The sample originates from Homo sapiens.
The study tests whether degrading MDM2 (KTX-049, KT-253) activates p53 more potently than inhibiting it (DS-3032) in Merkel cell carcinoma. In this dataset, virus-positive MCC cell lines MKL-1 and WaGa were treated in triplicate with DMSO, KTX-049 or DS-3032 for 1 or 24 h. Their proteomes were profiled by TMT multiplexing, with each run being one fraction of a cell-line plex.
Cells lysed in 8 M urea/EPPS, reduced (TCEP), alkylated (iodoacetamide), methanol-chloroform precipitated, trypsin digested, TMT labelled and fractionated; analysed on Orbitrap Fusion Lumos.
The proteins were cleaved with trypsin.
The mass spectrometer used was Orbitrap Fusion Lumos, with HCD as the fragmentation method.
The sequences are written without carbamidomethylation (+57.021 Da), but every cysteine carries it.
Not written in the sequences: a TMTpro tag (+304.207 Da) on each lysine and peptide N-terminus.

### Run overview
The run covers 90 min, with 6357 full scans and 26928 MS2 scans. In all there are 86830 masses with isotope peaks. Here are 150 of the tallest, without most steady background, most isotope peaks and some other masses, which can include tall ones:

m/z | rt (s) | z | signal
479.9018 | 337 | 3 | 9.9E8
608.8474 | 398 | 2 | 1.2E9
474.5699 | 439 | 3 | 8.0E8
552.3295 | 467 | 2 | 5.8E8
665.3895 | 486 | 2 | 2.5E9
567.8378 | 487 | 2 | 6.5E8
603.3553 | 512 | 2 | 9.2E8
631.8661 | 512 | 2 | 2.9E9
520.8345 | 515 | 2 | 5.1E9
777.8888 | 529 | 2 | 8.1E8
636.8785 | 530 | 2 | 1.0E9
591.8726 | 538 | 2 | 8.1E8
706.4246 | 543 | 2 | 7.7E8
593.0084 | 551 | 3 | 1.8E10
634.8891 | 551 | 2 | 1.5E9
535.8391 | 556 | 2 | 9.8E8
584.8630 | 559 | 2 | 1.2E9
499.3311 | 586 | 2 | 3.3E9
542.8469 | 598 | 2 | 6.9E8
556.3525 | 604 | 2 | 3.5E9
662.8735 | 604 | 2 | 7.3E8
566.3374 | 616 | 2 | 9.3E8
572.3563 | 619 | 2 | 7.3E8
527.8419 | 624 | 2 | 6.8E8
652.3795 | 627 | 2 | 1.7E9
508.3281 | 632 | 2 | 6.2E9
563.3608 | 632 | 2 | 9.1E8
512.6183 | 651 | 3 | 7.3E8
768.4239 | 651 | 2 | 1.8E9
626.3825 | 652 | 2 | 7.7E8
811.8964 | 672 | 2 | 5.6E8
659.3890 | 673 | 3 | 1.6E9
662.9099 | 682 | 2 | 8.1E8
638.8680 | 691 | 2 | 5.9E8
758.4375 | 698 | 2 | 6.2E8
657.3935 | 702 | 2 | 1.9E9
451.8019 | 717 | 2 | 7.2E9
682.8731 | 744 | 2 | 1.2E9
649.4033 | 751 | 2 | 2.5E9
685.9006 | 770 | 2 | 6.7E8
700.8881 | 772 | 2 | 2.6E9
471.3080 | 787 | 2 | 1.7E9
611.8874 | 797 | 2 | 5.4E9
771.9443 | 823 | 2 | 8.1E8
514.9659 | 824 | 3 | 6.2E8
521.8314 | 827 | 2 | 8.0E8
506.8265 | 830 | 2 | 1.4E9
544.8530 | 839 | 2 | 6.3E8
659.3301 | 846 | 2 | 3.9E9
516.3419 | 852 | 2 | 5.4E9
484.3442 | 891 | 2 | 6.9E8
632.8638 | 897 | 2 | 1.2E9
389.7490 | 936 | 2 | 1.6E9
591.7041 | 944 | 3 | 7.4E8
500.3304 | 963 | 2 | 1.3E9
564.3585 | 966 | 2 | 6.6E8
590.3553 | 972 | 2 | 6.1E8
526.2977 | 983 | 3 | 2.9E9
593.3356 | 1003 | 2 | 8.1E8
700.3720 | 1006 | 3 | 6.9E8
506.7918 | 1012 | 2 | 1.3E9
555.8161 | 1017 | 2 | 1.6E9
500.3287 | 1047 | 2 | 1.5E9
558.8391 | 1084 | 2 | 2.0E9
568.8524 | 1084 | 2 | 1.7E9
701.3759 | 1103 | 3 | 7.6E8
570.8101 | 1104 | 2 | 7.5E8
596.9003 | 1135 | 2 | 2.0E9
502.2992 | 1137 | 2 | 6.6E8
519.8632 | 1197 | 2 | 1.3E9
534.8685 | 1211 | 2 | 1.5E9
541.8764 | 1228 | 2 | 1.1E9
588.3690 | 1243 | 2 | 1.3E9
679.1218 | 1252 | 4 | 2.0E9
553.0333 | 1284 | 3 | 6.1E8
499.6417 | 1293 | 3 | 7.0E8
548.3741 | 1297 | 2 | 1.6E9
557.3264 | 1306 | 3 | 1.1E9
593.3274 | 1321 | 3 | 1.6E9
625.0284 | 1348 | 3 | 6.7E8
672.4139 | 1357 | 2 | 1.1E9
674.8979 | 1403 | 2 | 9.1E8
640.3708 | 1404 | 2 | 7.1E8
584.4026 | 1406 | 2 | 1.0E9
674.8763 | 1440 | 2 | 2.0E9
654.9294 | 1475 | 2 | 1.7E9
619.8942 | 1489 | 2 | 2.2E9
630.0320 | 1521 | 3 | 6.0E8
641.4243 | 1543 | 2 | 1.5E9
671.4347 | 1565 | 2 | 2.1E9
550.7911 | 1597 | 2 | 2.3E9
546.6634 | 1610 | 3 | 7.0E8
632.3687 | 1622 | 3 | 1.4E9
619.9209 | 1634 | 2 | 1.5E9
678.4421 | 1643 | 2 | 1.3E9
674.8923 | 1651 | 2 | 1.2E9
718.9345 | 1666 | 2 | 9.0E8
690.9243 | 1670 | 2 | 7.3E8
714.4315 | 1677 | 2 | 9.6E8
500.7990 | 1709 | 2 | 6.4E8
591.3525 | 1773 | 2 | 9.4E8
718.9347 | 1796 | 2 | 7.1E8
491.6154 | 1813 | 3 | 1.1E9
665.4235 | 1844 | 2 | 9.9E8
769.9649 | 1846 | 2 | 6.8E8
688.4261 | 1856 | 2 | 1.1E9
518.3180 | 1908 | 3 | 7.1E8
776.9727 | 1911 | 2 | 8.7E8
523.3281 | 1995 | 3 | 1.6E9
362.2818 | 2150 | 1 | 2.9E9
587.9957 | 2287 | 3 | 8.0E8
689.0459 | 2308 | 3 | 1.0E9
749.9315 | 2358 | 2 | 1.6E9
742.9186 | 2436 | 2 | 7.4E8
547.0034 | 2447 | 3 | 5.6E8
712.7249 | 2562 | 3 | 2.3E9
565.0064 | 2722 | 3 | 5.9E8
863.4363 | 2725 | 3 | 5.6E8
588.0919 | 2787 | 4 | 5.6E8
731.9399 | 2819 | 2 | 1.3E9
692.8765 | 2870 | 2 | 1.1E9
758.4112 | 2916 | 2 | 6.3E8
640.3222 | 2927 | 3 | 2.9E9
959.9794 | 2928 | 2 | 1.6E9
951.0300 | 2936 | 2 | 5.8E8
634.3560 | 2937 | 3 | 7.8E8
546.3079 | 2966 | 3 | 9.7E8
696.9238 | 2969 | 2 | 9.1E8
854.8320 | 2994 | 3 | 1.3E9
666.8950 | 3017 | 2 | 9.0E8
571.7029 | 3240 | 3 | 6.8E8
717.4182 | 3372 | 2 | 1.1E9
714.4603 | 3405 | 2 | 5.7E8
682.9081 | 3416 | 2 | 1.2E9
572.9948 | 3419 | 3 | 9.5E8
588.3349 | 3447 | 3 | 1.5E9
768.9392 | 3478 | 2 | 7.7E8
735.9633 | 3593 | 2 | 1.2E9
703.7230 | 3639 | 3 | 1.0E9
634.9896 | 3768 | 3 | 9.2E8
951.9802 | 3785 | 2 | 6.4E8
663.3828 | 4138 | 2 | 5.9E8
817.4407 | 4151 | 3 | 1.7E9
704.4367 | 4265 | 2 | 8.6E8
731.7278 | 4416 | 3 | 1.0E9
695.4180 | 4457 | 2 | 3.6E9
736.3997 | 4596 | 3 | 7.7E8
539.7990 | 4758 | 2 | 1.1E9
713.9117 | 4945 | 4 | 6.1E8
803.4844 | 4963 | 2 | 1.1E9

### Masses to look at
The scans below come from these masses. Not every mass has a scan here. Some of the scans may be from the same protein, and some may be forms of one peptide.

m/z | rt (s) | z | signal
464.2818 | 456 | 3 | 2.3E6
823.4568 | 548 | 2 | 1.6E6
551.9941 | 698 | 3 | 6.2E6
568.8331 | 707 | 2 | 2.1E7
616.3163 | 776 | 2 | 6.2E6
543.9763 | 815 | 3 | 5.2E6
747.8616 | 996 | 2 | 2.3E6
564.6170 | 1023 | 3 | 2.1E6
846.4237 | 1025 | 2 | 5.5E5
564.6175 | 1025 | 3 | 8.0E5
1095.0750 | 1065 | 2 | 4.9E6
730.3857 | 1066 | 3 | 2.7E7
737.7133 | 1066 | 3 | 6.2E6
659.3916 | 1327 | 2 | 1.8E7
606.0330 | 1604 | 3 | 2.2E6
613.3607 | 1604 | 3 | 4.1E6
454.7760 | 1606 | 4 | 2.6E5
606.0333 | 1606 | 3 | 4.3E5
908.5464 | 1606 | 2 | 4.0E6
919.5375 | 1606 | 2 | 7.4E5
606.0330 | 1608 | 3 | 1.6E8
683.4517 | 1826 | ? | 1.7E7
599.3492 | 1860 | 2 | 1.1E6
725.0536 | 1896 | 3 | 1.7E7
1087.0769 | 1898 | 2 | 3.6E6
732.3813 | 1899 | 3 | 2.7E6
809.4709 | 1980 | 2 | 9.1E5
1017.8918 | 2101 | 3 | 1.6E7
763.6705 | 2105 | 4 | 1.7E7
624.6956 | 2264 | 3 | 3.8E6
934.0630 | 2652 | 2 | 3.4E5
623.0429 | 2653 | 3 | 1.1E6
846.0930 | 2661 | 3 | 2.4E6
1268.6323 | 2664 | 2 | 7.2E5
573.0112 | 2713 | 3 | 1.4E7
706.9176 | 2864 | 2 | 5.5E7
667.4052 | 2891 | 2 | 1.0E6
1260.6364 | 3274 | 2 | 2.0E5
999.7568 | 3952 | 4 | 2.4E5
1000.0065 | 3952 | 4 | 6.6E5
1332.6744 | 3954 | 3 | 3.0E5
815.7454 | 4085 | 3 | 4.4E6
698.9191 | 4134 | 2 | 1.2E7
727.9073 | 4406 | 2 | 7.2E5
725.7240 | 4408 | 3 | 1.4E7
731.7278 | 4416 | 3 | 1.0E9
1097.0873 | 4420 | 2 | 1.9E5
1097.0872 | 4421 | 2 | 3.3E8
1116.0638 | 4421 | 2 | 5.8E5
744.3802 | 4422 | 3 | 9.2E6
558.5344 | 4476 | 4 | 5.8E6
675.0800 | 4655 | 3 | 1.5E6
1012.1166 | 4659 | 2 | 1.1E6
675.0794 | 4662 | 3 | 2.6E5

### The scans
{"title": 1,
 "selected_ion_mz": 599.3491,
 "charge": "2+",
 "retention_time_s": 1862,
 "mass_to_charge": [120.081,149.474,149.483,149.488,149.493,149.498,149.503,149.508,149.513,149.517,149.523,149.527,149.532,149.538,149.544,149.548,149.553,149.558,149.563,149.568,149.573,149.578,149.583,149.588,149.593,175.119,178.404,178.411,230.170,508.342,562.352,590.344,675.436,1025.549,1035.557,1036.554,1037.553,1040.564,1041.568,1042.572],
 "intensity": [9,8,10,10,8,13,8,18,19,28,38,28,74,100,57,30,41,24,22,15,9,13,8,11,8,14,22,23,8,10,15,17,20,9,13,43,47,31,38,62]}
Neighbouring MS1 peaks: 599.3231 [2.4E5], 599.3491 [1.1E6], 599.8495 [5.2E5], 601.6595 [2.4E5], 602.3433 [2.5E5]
Best match: SLGIFNSR
Confidence in the match: 0.60
Peak assignments:
120.081	imm F
175.119	y1
562.352	b3
590.344	parent-H2O 2+
675.436	b4

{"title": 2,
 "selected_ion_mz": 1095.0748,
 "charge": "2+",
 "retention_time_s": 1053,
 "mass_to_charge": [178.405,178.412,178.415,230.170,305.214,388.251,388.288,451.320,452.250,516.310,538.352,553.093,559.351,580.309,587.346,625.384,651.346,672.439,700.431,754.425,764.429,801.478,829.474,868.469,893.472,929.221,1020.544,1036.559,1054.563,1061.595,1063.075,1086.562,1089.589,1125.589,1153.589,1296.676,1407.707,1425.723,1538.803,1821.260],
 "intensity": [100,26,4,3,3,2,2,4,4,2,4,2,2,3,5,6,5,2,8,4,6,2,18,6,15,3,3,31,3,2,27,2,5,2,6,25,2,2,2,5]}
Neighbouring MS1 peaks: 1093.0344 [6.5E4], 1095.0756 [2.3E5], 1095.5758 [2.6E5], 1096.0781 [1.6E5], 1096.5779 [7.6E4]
Best match: M[+15.9949]QALEPYPANESSK
Confidence in the match: 0.99
Peak assignments:
305.214	whole tag
451.320	y1
452.250	b1
516.310	b2-CH4SO
538.352	y2
580.309	b2
587.346	b3-CH4SO
625.384	y3
651.346	b3
700.431	b4-CH4SO
754.425	y4
764.429	b4
829.474	b5-CH4SO
868.469	y5
893.472	b5
1036.559	y7
1063.075	parent-CH4SO 2+
1086.562	parent-NH3 2+
1089.589	b7-CH4SO
1125.589	a7
1153.589	b7
1296.676	y9
1407.707	y10-H2O
1425.723	y10
1538.803	y11

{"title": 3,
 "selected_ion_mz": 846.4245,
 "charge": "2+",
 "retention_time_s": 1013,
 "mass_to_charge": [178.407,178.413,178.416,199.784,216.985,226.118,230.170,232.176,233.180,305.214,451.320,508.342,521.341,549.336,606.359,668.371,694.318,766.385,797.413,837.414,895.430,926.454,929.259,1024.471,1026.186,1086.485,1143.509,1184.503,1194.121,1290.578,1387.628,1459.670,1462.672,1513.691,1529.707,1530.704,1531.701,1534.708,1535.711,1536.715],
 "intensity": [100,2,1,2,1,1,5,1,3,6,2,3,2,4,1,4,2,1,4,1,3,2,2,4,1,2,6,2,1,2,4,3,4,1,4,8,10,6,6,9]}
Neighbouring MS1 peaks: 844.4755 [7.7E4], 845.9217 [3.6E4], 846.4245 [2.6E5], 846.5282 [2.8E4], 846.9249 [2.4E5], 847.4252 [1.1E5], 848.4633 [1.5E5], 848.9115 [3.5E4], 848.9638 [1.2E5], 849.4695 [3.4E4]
Best match: PFGCEECGK
Confidence in the match: 0.99
Peak assignments:
305.214	whole tag
451.320	y1
508.342	y2
521.341	a2
549.336	b2
606.359	b3
668.371	y3
766.385	b4
797.413	y4
837.414	parent-H2O 2+
895.430	b5
926.454	y5
1024.471	b6
1086.485	y6
1143.509	y7
1184.503	b7
1290.578	y8

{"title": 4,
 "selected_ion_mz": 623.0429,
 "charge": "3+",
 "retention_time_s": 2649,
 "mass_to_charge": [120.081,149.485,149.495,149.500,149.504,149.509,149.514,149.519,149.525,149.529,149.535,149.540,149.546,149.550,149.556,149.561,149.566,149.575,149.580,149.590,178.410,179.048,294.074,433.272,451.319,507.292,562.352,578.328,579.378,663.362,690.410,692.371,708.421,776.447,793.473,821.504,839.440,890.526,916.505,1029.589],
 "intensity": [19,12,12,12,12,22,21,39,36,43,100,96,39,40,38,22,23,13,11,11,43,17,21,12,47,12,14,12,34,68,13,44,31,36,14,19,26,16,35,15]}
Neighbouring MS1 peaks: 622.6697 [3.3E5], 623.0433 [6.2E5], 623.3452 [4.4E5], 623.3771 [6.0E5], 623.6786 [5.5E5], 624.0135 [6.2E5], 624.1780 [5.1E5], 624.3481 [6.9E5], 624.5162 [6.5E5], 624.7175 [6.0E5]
Best match: QTELRLLEQK selected as M+1
Confidence in the match: 0.85
Peak assignments:
433.272	b1
451.319	y1
562.352	y2-NH3
579.378	y2
663.362	b3
690.410	y3-H2O
708.421	y3
776.447	b4
821.504	y4

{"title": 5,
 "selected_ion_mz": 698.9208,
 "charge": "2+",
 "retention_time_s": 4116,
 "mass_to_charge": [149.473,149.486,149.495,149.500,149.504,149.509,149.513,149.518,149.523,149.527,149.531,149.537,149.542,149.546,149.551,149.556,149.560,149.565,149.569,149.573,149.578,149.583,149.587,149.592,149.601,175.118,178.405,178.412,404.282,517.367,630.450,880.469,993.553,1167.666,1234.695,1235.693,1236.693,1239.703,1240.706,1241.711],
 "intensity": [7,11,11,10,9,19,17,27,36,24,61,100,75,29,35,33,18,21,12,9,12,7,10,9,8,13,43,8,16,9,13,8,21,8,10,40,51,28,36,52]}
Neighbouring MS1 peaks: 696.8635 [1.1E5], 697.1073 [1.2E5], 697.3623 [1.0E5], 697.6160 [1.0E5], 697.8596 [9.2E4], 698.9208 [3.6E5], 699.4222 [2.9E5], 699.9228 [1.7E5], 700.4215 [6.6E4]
Best match: VLIFSQMVR
Confidence in the match: 0.90
Peak assignments:
175.118	y1
404.282	b1
517.367	b2
630.450	b3
880.469	y7
993.553	y8

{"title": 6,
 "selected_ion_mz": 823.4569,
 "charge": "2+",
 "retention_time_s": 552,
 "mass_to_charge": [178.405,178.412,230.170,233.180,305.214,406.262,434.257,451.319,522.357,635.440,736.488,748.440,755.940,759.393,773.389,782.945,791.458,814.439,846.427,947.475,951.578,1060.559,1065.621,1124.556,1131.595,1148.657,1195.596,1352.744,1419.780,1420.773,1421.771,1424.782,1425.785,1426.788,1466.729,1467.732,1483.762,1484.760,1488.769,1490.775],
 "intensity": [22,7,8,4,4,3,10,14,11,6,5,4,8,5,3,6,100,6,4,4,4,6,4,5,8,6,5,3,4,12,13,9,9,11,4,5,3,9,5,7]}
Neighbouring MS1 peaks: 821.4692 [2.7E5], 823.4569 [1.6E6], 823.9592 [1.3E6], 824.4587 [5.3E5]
Best match: EM[+15.9949]NQSTLAK
Confidence in the match: 0.99
Peak assignments:
305.214	whole tag
406.262	a1
434.257	b1
451.319	y1
522.357	y2
635.440	y3
736.488	y4
759.393	b4-CH4SO
791.458	parent-CH4SO 2+
846.427	b5-CH4SO
947.475	b6-CH4SO
951.578	y6
1060.559	b7-CH4SO
1065.621	y7
1124.556	b7
1131.595	b8-CH4SO
1148.657	y8-CH4SO
1195.596	b8

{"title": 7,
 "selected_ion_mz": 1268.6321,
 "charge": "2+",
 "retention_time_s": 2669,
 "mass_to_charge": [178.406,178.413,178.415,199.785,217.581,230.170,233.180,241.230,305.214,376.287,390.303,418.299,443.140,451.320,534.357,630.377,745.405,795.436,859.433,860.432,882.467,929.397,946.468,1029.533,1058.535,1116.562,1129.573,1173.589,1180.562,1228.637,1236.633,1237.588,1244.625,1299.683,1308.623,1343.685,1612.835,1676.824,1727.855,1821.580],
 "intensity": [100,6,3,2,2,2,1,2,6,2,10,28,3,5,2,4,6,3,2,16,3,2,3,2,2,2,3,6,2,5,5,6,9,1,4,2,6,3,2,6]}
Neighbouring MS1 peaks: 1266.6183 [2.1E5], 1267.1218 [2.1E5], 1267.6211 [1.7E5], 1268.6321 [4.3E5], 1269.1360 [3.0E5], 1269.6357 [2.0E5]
Best match: LPDDDPTAVAGSFSCTM[+15.9949]K
Confidence in the match: 0.99
Peak assignments:
305.214	whole tag
390.303	a1
418.299	b1
443.140	PDDD internal
451.320	y1
534.357	y2-CH4SO
630.377	b3
745.405	b4
795.436	y4-CH4SO
859.433	y4
860.432	b5
882.467	y5-CH4SO
946.468	y5
1029.533	y6-CH4SO
1058.535	b7
1116.562	y7-CH4SO
1129.573	b8
1173.589	y8-CH4SO
1180.562	y7
1228.637	b9
1236.633	parent-CH4SO 2+
1237.588	y8
1244.625	y9-CH4SO
1299.683	b10
1308.623	y9
1612.835	y13-CH4SO
1676.824	y13
1727.855	y14-CH4SO

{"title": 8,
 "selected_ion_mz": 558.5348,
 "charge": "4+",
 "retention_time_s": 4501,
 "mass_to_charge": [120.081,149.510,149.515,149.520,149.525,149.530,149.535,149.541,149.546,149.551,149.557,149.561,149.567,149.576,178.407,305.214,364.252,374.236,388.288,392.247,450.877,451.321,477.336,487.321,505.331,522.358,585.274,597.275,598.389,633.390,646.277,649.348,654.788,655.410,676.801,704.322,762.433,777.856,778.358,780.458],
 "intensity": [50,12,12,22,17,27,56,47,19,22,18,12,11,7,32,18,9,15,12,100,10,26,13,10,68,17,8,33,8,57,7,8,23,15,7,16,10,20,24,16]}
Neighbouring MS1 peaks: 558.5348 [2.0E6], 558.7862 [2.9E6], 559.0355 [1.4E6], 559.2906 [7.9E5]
Best match: SIQFVDWCPTGFK, carrying a calcium ion in place of two protons (+37.947 Da) at an undetermined site
Confidence in the match: 0.90
Peak assignments:
120.081	imm F
305.214	whole tag
364.252	a1
392.247	b1
451.321	y1
477.336	a2
487.321	b2-H2O
505.331	b2
598.389	y2
633.390	b3
655.410	y3
676.801	y8 2+
780.458	b4

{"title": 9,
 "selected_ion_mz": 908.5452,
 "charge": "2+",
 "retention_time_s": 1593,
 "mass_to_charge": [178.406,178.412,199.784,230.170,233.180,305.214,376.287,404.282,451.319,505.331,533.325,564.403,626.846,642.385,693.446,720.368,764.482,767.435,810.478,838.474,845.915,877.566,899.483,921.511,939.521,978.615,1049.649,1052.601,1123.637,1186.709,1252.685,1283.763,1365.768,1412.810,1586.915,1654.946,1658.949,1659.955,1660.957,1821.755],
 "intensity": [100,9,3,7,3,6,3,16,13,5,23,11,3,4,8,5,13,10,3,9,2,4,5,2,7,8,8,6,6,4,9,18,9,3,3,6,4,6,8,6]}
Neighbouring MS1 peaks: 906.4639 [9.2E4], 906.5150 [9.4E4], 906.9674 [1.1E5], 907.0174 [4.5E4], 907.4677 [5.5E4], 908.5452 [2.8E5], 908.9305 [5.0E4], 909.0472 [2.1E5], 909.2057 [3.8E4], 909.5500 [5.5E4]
Best match: VEPHATIAEIK
Confidence in the match: 0.99
Peak assignments:
305.214	whole tag
376.287	a1
404.282	b1
451.319	y1
505.331	a2
533.325	b2
564.403	y2
626.846	b9 2+
642.385	y9 2+
693.446	y3
764.482	y4
767.435	b4
810.478	a5
838.474	b5
877.566	y5
921.511	b6-H2O
939.521	b6
978.615	y6
1049.649	y7
1052.601	b7
1123.637	b8
1186.709	y8
1252.685	b9
1283.763	y9
1365.768	b10
1412.810	y10

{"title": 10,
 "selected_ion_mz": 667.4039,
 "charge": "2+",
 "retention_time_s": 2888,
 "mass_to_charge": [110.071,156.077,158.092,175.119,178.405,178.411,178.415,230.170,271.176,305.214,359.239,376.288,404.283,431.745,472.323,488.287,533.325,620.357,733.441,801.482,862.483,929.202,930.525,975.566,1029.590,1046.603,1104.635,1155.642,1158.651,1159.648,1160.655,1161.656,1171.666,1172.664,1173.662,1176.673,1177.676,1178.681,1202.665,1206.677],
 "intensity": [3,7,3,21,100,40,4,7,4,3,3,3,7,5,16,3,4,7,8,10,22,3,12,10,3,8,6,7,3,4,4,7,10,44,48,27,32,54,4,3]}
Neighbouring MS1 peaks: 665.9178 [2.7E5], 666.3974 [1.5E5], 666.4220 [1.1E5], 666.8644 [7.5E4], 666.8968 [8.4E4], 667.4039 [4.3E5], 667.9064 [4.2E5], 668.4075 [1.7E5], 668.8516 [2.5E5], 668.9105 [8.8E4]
Best match: VESLELAIR
Confidence in the match: 0.99
Peak assignments:
158.092	y1-NH3
175.119	y1
271.176	y2-NH3
305.214	whole tag
359.239	y3
376.288	a1
404.283	b1
472.323	y4
533.325	b2
620.357	b3
733.441	b4
801.482	y7
862.483	b5
930.525	y8
975.566	b6
1046.603	b7

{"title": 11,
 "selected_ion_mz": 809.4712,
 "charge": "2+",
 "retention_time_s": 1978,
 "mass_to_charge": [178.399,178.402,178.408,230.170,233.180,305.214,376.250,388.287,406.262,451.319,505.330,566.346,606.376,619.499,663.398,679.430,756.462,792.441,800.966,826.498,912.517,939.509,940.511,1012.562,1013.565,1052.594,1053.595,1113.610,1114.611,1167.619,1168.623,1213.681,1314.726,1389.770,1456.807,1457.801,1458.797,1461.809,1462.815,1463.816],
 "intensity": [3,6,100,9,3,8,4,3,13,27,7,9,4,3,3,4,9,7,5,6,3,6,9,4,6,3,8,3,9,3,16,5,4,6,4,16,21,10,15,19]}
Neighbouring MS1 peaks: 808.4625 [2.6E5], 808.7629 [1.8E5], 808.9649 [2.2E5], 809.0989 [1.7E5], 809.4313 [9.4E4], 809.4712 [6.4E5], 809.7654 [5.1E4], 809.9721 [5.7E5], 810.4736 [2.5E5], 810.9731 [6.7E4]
Best match: TVTGEFIDK
Confidence in the match: 0.99
Peak assignments:
305.214	whole tag
406.262	b1
451.319	y1
505.330	b2
566.346	y2
606.376	b3
663.398	b4
679.430	y3
792.441	b5
826.498	y4
939.509	b6
1012.562	y6
1052.594	b7
1113.610	y7
1167.619	b8

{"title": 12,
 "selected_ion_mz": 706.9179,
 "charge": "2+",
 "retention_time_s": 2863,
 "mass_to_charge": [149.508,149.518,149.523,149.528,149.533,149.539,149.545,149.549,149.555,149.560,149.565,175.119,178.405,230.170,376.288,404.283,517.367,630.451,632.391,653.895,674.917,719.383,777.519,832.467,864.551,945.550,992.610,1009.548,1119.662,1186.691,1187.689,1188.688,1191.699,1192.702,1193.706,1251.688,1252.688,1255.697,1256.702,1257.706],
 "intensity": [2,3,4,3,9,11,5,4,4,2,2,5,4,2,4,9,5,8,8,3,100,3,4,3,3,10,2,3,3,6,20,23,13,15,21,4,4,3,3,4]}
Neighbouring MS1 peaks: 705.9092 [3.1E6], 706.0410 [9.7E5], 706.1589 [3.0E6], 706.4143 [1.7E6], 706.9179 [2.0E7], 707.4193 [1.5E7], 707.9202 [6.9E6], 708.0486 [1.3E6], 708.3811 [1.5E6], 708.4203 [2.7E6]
Compared with scan 5, this peptide measures about 15.99 Da heavier. The peaks in common include that scan's b1, b2, b3 and y1. Shifted by that mass: that scan's y8 to 1009.548.
Best match: VLIFSQM[+15.9949]VR
Confidence in the match: 0.90
Peak assignments:
175.119	y1
376.288	a1
404.283	b1
517.367	b2
630.451	b3
674.917	parent-CH4SO 2+
719.383	y6-CH4SO
777.519	b4
832.467	y7-CH4SO
864.551	b5
945.550	y8-CH4SO
992.610	b6
1009.548	y8

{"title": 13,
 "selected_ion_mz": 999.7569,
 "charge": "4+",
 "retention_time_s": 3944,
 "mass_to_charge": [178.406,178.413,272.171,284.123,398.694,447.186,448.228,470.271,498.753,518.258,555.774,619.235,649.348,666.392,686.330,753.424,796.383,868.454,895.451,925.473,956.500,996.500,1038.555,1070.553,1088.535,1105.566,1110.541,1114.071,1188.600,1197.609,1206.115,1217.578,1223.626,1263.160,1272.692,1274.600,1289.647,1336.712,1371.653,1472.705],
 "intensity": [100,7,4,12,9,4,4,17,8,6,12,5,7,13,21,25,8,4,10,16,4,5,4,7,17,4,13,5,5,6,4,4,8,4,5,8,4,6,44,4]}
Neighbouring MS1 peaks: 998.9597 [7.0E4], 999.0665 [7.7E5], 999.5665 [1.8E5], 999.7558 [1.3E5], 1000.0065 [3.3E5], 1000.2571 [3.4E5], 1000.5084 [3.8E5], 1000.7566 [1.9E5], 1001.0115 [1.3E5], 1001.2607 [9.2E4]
Best match: SQEM[+15.9949]VTGGILGPGNHLLDSPSLTPGEYGDSPVPTPR
Confidence in the match: 0.99
Peak assignments:
272.171	y2
284.123	PGE internal
447.186	PGEY internal
470.271	y4
619.235	PGEYGD internal
649.348	b3
666.392	y6
686.330	y13 2+
753.424	y7
796.383	b4
868.454	y8
895.451	b5
925.473	y9
956.500	b16 2+
996.500	b6
1070.553	b18 2+
1088.535	y10
1105.566	b19-NH3 2+
1110.541	b8
1114.071	b19 2+
1197.609	b21-NH3 2+
1206.115	b21 2+
1217.578	y11
1223.626	b9
1274.600	y12
1336.712	b10
1371.653	y13
1472.705	y14

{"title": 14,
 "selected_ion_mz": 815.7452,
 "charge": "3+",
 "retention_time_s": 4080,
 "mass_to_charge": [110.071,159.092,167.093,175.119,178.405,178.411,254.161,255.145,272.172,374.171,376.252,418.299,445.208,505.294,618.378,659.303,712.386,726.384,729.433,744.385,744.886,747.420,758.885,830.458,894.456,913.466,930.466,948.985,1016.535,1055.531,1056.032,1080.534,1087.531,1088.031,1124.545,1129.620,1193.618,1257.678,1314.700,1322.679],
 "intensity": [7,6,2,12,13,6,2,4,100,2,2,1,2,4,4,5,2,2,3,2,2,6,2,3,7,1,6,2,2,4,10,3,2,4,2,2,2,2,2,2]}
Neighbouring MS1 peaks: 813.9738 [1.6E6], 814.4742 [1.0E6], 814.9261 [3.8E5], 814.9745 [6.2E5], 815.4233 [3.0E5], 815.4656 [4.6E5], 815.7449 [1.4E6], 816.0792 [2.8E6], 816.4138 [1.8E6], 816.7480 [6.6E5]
Best match: AELEM[+15.9949]WLQGHPEFAVDPR
Confidence in the match: 0.99
Peak assignments:
110.071	imm H
159.092	imm W
175.119	y1
254.161	y2-H2O
255.145	y2-NH3
272.172	y2
374.171	PEF internal
376.252	b1
445.208	PEFA internal
505.294	b2
618.378	b3
659.303	PEFAVD internal
747.420	b4
830.458	b5-CH4SO
894.456	b5
930.466	y8
1016.535	b6-CH4SO
1080.534	b6
1087.531	b16 2+
1088.031	b16 2+ isotope
1124.545	y10
1129.620	b7-CH4SO
1193.618	b7
1257.678	b8-CH4SO
1314.700	b9-CH4SO

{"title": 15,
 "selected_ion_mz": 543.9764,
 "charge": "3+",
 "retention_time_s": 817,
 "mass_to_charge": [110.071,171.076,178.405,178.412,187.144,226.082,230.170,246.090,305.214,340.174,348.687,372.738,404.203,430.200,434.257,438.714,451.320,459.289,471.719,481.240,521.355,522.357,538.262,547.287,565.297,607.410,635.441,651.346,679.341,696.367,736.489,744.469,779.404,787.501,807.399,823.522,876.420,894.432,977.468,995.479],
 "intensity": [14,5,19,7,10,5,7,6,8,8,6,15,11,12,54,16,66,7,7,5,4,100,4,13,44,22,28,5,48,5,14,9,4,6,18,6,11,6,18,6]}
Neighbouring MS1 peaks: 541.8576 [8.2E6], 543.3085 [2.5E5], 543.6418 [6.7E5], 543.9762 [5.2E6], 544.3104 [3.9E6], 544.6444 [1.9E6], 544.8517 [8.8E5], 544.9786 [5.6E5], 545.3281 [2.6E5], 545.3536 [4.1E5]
Relative to scan 6, the neutral mass is about 15.99 Da lighter. Shared peaks include that scan's b1, y1, y2, y3 and y4.
Best match: EMNQSTLAK
Confidence in the match: 0.99
Peak assignments:
246.090	MN internal
305.214	whole tag
434.257	b1
451.320	y1
522.357	y2
547.287	b2-H2O
565.297	b2
635.441	y3
651.346	a3
679.341	b3
736.489	y4
779.404	a4
807.399	b4
823.522	y5
876.420	b5-H2O
894.432	b5
977.468	b6-H2O
995.479	b6

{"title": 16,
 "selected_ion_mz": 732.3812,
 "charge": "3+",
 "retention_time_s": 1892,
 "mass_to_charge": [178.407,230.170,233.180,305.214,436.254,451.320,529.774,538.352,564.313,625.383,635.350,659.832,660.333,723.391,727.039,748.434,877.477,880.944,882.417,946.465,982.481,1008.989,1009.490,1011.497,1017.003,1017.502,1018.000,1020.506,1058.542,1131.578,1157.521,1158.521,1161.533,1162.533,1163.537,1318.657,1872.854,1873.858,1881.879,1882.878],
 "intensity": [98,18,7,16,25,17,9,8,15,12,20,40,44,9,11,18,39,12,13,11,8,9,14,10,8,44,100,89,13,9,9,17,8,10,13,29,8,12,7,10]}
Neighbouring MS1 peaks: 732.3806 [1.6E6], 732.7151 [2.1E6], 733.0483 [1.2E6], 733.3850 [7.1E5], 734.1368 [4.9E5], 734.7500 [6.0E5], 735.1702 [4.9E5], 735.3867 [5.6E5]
Best match: unknown

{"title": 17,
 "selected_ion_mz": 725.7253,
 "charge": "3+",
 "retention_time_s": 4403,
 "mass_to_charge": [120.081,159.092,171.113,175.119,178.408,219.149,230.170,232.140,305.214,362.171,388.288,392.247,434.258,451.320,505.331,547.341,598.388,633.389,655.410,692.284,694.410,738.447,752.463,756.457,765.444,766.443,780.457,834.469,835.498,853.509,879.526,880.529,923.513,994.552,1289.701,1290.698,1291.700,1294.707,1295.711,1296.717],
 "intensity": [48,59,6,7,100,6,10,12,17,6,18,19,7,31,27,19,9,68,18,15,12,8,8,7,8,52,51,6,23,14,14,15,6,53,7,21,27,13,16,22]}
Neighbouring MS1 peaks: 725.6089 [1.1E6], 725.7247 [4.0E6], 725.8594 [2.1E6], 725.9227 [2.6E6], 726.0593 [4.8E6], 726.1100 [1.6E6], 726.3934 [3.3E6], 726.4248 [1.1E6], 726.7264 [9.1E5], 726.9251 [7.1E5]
Best match: not identified

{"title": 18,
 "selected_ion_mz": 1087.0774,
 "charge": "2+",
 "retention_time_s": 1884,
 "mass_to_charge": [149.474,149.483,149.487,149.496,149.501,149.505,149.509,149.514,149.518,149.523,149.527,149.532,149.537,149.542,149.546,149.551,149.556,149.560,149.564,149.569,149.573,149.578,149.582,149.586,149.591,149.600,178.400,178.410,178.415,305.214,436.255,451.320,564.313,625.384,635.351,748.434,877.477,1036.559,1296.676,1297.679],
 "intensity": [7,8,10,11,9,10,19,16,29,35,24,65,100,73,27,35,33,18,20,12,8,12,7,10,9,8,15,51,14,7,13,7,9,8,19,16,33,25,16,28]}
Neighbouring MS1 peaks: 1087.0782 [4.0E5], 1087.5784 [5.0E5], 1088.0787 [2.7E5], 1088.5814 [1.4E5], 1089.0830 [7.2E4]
Compared with scan 2, this peptide measures about 15.99 Da lighter. Shared peaks include that scan's y1, y3, y7 and y9. Moved by the same mass: scan 2's b1 to 436.255, b2 to 564.313, b3 to 635.351, b4 to 748.434, b5 to 877.477.
Best match: MQALEPYPANESSK
Confidence in the match: 0.99
Peak assignments:
305.214	whole tag
436.255	b1
451.320	y1
564.313	b2
625.384	y3
635.351	b3
748.434	b4
877.477	b5
1036.559	y7
1296.676	y9

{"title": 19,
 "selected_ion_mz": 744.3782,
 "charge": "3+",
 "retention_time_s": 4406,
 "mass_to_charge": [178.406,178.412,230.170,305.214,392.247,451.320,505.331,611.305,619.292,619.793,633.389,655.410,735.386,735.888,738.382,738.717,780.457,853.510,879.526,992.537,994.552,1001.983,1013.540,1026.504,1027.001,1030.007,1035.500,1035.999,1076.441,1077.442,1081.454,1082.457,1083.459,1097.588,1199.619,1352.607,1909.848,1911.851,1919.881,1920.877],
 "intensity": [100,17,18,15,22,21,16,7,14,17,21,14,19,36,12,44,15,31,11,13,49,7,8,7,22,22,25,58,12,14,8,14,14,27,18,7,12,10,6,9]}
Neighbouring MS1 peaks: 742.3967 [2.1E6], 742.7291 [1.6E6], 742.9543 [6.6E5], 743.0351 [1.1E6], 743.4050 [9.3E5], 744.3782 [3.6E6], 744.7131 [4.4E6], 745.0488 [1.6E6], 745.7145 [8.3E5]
The same neutral mass as scan 8, at another charge, but 2 min earlier. A modification may sit on another residue here, which would move the fragments between the two sites. The peaks in common include scan 8's b1, b2, b3, b4, y1 and y3.
Best match: SIQFVDWCPTGFK + a potassium ion in place of a proton (+37.956 Da) (site open)
Confidence in the match: 0.90
Peak assignments:
305.214	whole tag
392.247	b1
451.320	y1
505.331	b2
633.389	b3
655.410	y3
738.382	parent-H2O 3+
780.457	b4
853.510	y5
879.526	b5
1013.540	y6
1199.619	y7
1352.607	y8

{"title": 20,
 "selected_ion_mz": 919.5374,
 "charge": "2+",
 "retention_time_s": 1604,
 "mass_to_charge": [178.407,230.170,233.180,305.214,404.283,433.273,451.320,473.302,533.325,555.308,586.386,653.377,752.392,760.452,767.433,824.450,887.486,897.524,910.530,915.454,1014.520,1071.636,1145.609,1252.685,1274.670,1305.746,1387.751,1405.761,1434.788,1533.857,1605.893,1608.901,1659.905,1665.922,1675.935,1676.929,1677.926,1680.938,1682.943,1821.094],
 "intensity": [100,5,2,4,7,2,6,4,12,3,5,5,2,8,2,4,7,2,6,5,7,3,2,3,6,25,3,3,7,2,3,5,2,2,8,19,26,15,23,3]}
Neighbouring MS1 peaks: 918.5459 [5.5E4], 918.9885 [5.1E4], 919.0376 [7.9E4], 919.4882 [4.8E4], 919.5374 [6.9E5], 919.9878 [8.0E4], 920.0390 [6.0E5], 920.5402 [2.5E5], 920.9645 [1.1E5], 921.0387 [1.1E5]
Compared with scan 9, this peptide measures about 21.98 Da heavier. The peaks in common include scan 9's b1, b2, b4 and y1. Moved by the same mass, divided by the ion's charge: that scan's b9 to 1274.670, b10 to 1387.751, y7 to 1071.636, y9 to 1305.746, y9 2+ to 653.377.
Best match: VEPHATIAEIK plus a sodium ion in place of a proton (+21.982 Da), site not determined
Confidence in the match: 0.90
Peak assignments:
305.214	whole tag
404.283	b1
451.320	y1
533.325	b2
653.377	y9 2+
767.433	b4
910.530	parent-H2O 2+
1071.636	y7
1274.670	b9
1305.746	y9
1387.751	b10
1434.788	y10

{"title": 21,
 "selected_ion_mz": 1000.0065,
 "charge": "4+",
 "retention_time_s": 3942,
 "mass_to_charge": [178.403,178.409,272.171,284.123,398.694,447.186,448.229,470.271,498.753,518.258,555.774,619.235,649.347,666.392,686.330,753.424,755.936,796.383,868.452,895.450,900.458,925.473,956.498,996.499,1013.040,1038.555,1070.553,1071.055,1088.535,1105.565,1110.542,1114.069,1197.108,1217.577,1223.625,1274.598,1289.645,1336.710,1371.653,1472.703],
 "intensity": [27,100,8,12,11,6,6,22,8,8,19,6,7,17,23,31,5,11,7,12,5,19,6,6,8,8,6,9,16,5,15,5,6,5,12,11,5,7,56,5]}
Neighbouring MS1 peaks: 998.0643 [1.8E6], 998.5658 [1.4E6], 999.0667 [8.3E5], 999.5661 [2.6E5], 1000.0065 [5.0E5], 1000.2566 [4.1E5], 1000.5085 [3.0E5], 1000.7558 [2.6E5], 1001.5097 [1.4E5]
Best match: SQEM[+15.9949]VTGGILGPGNHLLDSPSLTPGEYGDSPVPTPR selected as M+1
Confidence in the match: 0.99
Peak assignments:
272.171	y2
284.123	PGE internal
447.186	PGEY internal
470.271	y4
619.235	PGEYGD internal
649.347	b3
666.392	y6
686.330	y13 2+
753.424	y7
796.383	b4
868.452	y8
895.450	b5
925.473	y9
956.498	b16 2+
996.499	b6
1013.040	b17 2+
1070.553	b18 2+
1071.055	b18 2+ isotope
1088.535	y10
1105.565	b19-NH3 2+
1110.542	b8
1114.069	b19 2+
1197.108	b21-H2O 2+
1217.577	y11
1223.625	b9
1274.598	y12
1336.710	b10
1371.653	y13
1472.703	y14

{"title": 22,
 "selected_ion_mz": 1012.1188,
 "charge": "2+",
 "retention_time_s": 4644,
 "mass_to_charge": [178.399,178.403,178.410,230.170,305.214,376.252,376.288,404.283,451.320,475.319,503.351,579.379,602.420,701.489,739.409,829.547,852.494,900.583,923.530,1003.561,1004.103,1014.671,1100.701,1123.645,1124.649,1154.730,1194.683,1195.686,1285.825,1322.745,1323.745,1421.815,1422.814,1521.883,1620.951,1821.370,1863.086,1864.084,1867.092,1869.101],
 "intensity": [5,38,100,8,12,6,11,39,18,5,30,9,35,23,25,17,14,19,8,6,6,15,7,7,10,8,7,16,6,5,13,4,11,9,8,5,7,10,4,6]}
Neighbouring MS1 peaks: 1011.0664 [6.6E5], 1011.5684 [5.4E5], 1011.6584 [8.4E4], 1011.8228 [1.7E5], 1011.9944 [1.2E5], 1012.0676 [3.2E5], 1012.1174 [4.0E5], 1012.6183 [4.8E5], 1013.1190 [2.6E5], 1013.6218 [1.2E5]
Best match: VVVVQAISALCQK
Confidence in the match: 0.99
Peak assignments:
305.214	whole tag
376.288	a1
404.283	b1
451.320	y1
503.351	b2
579.379	y2
602.420	b3
701.489	b4
739.409	y3
829.547	b5
852.494	y4
900.583	b6
923.530	y5
1100.701	b8
1123.645	y7
1194.683	y8
1322.745	y9
1421.815	y10

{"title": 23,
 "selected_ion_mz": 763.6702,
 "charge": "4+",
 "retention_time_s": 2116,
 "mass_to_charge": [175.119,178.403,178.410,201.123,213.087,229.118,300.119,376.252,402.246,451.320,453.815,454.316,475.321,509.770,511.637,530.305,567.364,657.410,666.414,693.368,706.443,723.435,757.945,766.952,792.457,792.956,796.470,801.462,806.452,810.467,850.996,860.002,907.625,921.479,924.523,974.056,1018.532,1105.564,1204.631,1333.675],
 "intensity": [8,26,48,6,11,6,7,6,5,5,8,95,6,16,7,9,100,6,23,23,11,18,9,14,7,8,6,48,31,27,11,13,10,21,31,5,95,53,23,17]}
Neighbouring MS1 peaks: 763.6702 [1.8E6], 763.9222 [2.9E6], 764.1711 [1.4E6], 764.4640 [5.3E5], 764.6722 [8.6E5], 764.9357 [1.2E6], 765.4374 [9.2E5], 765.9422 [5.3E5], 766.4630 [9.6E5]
Best match: AVKPEPTNSSVEVSPDIYQQVR
Confidence in the match: 0.99
Peak assignments:
175.119	y1
201.123	VE-CO internal
213.087	PD internal
229.118	VE internal
300.119	SPD internal
376.252	b1
402.246	y3
454.316	b3 2+
475.321	b2
509.770	y8 2+
530.305	y4
567.364	b5 2+
657.410	b7-H2O 2+
666.414	b7 2+
693.368	y5
723.435	b8 2+
757.945	b9-H2O 2+
766.952	b9 2+
801.462	b10-H2O 2+
806.452	y6
810.467	b10 2+
850.996	b11-H2O 2+
860.002	b11 2+
907.625	b3
921.479	y7
924.523	b12 2+
974.056	b13 2+
1018.532	y8
1105.564	y9
1204.631	y10
1333.675	y11

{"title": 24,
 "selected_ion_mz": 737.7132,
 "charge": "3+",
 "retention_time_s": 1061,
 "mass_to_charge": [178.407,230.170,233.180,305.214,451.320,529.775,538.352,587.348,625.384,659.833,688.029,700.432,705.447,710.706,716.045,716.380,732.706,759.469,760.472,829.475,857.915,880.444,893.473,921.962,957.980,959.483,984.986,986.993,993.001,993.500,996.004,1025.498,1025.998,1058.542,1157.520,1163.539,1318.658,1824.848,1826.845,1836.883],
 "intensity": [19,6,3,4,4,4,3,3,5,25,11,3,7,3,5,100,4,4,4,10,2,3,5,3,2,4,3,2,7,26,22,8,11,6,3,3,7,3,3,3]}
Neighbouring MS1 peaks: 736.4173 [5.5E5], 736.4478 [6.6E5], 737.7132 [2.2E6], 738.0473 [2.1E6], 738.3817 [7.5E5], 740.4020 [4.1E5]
Best match: unknown

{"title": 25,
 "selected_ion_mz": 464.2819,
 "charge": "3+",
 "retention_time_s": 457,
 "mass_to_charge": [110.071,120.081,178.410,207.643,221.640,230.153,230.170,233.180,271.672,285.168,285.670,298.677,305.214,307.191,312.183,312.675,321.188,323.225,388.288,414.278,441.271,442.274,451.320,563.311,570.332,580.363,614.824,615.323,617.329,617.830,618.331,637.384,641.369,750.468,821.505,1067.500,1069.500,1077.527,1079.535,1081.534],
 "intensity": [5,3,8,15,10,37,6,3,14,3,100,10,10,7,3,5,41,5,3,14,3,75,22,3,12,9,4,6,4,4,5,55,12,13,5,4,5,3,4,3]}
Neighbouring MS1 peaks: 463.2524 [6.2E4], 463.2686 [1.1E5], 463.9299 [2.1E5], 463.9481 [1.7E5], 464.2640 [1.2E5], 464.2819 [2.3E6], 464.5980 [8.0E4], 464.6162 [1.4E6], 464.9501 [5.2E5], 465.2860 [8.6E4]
Best match: HQAIGEK
Confidence in the match: 0.99
Peak assignments:
110.071	imm H
221.640	b1 2+
285.670	b2 2+
305.214	whole tag
312.183	b3-H2O 2+
312.675	b3-NH3 2+
321.188	b3 2+
414.278	a1
442.274	b1
451.320	y1
570.332	b2
580.363	y2
637.384	y3
641.369	b3
750.468	y4
821.505	y5

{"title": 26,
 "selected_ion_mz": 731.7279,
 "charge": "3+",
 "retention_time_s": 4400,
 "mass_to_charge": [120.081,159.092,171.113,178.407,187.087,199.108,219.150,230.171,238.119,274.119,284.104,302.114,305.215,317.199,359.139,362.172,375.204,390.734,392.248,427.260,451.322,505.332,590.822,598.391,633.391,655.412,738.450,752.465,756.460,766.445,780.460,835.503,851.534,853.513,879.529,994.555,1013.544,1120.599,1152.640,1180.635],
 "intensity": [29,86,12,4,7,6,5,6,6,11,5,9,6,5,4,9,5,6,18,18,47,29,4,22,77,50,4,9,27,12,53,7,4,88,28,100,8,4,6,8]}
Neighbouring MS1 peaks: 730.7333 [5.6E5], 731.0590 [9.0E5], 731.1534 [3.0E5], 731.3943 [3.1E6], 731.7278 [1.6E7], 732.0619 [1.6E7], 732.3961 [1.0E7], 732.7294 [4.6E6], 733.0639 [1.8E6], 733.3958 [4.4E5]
Against scan 8, the neutral mass is about 37.95 Da lighter. Recurring here: that scan's b1, b2, b3, b4, y1, y2 and y3.
Best match: SIQFVDWCPTGFK
Confidence in the match: 0.99
Peak assignments:
120.081	imm F
159.092	imm W
171.113	PT-CO internal
199.108	PT internal
274.119	DW-CO internal
302.114	DW internal
305.215	whole tag
359.139	CPT internal
362.172	FVD internal
375.204	QFV internal
392.248	b1
427.260	y5 2+
451.322	y1
505.332	b2
598.391	y2
633.391	b3
655.412	y3
738.450	y4-H2O
752.465	a4
756.460	y4
780.460	b4
835.503	y5-H2O
851.534	a5
853.513	y5
879.529	b5
994.555	b6
1013.544	y6
1152.640	a7
1180.635	b7

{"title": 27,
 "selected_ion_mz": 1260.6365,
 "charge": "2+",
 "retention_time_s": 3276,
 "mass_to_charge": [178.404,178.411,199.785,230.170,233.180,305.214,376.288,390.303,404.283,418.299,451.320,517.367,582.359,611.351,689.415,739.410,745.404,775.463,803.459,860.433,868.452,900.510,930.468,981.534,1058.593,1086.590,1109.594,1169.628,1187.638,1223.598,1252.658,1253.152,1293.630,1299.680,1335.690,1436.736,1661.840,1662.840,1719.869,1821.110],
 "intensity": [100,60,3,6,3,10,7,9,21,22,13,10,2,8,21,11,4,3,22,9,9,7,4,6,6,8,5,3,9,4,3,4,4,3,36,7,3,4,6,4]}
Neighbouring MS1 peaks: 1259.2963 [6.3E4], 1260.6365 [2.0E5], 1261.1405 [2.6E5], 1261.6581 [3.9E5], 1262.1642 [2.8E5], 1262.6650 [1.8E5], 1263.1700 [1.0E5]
Relative to scan 7, the neutral mass is about 15.99 Da lighter. Recurring here: that scan's b1, b4, b5, b10 and y1. Moved by the same mass: that scan's y5 to 930.468.
Best match: LPDDDPTAVAGSFSCTMK
Confidence in the match: 0.90
Peak assignments:
305.214	whole tag
390.303	a1
418.299	b1
451.320	y1
582.359	y2
745.404	b4
860.433	b5
930.468	y5
1299.680	b10

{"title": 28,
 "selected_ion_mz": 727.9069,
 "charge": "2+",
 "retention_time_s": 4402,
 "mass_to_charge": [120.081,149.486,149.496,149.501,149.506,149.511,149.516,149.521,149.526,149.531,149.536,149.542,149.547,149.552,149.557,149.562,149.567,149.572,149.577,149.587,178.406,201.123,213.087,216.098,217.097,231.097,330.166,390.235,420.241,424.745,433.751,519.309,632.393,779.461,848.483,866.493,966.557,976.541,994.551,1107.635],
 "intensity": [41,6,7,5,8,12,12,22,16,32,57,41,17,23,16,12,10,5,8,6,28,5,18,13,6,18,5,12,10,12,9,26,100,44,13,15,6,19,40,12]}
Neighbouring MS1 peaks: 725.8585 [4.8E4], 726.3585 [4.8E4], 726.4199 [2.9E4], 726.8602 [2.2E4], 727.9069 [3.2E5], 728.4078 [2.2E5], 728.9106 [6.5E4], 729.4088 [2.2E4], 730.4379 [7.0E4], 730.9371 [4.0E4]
Best match: DVLFSQLVET
Confidence in the match: 0.99
Peak assignments:
120.081	imm F
216.098	SQ internal
231.097	y2-H2O
330.166	y3-H2O
420.241	b1
519.309	b2
632.393	b3
779.461	b4
848.483	b5-H2O
866.493	b5
966.557	a6
976.541	b6-H2O
994.551	b6
1107.635	b7

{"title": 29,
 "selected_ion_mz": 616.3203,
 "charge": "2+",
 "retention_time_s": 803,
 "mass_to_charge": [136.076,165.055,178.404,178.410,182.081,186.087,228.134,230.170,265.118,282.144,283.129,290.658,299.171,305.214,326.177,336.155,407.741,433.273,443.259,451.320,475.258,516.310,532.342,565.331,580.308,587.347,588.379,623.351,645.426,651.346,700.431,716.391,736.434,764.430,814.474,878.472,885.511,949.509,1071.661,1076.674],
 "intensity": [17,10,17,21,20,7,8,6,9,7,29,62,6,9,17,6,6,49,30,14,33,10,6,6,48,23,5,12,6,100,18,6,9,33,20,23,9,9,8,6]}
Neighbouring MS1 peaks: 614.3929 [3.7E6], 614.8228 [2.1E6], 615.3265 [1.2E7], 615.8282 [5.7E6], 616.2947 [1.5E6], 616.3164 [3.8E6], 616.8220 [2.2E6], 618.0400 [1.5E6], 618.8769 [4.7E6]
Best match: QM[+15.9949]ALNATY
Confidence in the match: 0.99
Peak assignments:
136.076	imm Y
182.081	y1
186.087	NA internal
228.134	LN internal
265.118	y2-H2O
283.129	y2
299.171	ALN internal
305.214	whole tag
336.155	y3-H2O
433.273	b1
516.310	b2-CH4SO
580.308	b2
587.347	b3-CH4SO
623.351	a3
651.346	b3
700.431	b4-CH4SO
736.434	a4
764.430	b4
814.474	b5-CH4SO
878.472	b5
885.511	b6-CH4SO
949.509	b6

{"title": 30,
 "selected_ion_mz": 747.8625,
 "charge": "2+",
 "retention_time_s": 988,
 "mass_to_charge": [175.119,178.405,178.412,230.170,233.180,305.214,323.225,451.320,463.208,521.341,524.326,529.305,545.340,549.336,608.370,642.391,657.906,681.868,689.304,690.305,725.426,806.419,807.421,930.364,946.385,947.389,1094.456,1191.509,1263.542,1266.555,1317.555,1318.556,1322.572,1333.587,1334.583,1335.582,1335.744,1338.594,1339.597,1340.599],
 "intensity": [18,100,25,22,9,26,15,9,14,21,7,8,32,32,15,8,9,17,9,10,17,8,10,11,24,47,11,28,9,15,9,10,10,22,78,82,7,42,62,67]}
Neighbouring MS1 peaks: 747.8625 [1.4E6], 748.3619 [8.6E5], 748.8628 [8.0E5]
Best match: PFPCPECGAR
Confidence in the match: 0.75
Peak assignments:
175.119	y1
305.214	whole tag
463.208	y4
521.341	a2
549.336	b2
689.304	y6
806.419	b4
946.385	y8

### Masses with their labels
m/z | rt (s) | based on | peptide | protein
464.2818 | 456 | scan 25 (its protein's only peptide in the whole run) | HQAIGEK | TAOK2 (or a close relative) (rests on one peptide)
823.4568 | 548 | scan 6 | EM[+15.9949]NQSTLAK | SATB2
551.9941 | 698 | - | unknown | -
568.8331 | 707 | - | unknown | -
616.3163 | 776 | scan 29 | QM[+15.9949]ALNATY | COPG2
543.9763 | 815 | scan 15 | EMNQSTLAK | SATB2
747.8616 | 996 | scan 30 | PFPCPECGAR (uncertain) | ZNF316, if the peptide is right
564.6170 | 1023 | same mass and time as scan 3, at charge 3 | PFGCEECGK | ZNF316 (or a close relative)
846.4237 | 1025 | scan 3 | PFGCEECGK | ZNF316 (or a close relative)
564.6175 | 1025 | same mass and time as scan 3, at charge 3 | PFGCEECGK | ZNF316 (or a close relative)
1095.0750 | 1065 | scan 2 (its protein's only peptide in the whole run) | M[+15.9949]QALEPYPANESSK | RNMT (rests on one peptide)
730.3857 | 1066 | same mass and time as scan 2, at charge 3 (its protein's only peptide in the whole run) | M[+15.9949]QALEPYPANESSK | RNMT (rests on one peptide)
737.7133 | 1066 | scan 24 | unknown | -
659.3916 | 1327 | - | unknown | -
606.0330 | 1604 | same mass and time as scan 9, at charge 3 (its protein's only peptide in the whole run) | VEPHATIAEIK | TECR (rests on one peptide)
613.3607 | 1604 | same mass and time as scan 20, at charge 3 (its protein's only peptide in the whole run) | VEPHATIAEIK + a sodium ion in place of a proton (+21.982 Da) (site open) | TECR (rests on one peptide)
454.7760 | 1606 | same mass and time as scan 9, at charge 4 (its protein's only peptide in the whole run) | VEPHATIAEIK | TECR (rests on one peptide)
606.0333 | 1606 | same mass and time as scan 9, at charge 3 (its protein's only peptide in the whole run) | VEPHATIAEIK | TECR (rests on one peptide)
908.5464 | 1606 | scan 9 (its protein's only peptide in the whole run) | VEPHATIAEIK | TECR (rests on one peptide)
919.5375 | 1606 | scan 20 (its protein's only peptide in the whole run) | VEPHATIAEIK and a sodium ion in place of a proton (+21.982 Da), position not fixed by the fragments | TECR (rests on one peptide)
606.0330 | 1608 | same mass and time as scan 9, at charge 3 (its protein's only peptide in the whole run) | VEPHATIAEIK | TECR (rests on one peptide)
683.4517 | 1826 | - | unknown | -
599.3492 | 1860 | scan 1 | SLGIFNSR (uncertain) | IGSF3, if the peptide is right
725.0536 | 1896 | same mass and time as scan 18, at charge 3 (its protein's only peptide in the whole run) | MQALEPYPANESSK | RNMT (rests on one peptide)
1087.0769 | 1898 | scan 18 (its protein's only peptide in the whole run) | MQALEPYPANESSK | RNMT (rests on one peptide)
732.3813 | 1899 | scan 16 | unknown | -
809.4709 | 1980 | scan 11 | TVTGEFIDK | IGSF3
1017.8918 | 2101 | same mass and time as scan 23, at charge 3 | AVKPEPTNSSVEVSPDIYQQVR | SATB2
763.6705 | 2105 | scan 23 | AVKPEPTNSSVEVSPDIYQQVR | SATB2
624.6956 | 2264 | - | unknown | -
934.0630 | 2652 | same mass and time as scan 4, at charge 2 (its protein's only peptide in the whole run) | QTELRLLEQK selected as M+1 | PNN (rests on one peptide)
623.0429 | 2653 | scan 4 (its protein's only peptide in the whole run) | QTELRLLEQK selected as M+1 | PNN (rests on one peptide)
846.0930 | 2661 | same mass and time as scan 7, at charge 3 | LPDDDPTAVAGSFSCTM[+15.9949]K | COPG2
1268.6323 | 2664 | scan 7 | LPDDDPTAVAGSFSCTM[+15.9949]K | COPG2
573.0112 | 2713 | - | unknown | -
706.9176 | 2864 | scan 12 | VLIFSQM[+15.9949]VR | CHD8 (or a close relative)
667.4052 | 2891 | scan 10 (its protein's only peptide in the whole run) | VESLELAIR | PALD1 (rests on one peptide)
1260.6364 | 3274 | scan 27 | LPDDDPTAVAGSFSCTMK | COPG2
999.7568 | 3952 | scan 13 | SQEM[+15.9949]VTGGILGPGNHLLDSPSLTPGEYGDSPVPTPR | CHD8
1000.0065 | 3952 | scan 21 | SQEM[+15.9949]VTGGILGPGNHLLDSPSLTPGEYGDSPVPTPR selected as M+1 | CHD8
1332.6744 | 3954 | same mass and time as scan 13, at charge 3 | SQEM[+15.9949]VTGGILGPGNHLLDSPSLTPGEYGDSPVPTPR | CHD8
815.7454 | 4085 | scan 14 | AELEM[+15.9949]WLQGHPEFAVDPR | CHD8
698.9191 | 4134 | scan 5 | VLIFSQMVR | CHD8 (or a close relative)
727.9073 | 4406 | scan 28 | DVLFSQLVET | SATB2
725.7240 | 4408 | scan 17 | unknown | -
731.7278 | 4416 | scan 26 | SIQFVDWCPTGFK | TUBA1B (or a close relative)
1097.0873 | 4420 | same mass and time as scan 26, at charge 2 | SIQFVDWCPTGFK | TUBA1B (or a close relative)
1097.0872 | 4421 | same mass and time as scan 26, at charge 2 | SIQFVDWCPTGFK | TUBA1B (or a close relative)
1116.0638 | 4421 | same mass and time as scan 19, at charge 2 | SIQFVDWCPTGFK and a potassium ion in place of a proton (+37.956 Da), position not fixed by the fragments | TUBA1B (or a close relative)
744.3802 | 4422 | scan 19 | SIQFVDWCPTGFK plus a potassium ion in place of a proton (+37.956 Da), site not determined | TUBA1B (or a close relative)
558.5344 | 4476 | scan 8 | SIQFVDWCPTGFK + a calcium ion in place of two protons (+37.947 Da) (site open) | TUBA1B (or a close relative)
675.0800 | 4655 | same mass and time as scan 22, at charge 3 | VVVVQAISALCQK | COPG2 (or a close relative)
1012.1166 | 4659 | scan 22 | VVVVQAISALCQK | COPG2 (or a close relative)
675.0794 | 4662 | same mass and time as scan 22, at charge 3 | VVVVQAISALCQK | COPG2 (or a close relative)

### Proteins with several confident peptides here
- Scans 5, 12, 13, 14 and 21: 3 peptides of Chromodomain-helicase-DNA-binding protein 8 (CHD8, Q9HCK8). These scans cover residues 1152-1160, 2182-2217 and 2335-2352 of its 2581 residues. 1 of the peptides could also come from a close relative.
- Scans 6, 15, 23 and 28: 3 peptides of DNA-binding protein SATB2 (SATB2, Q9UPW6). These scans cover residues 90-99, 185-193 and 348-369 of its 733 residues.
- Scans 7, 22, 27 and 29: 3 peptides of Coatomer subunit gamma-2 (COPG2, Q9UBF2). These scans cover residues 377-389, 539-546 and 709-726 of its 871 residues. 1 of the peptides could also come from a close relative.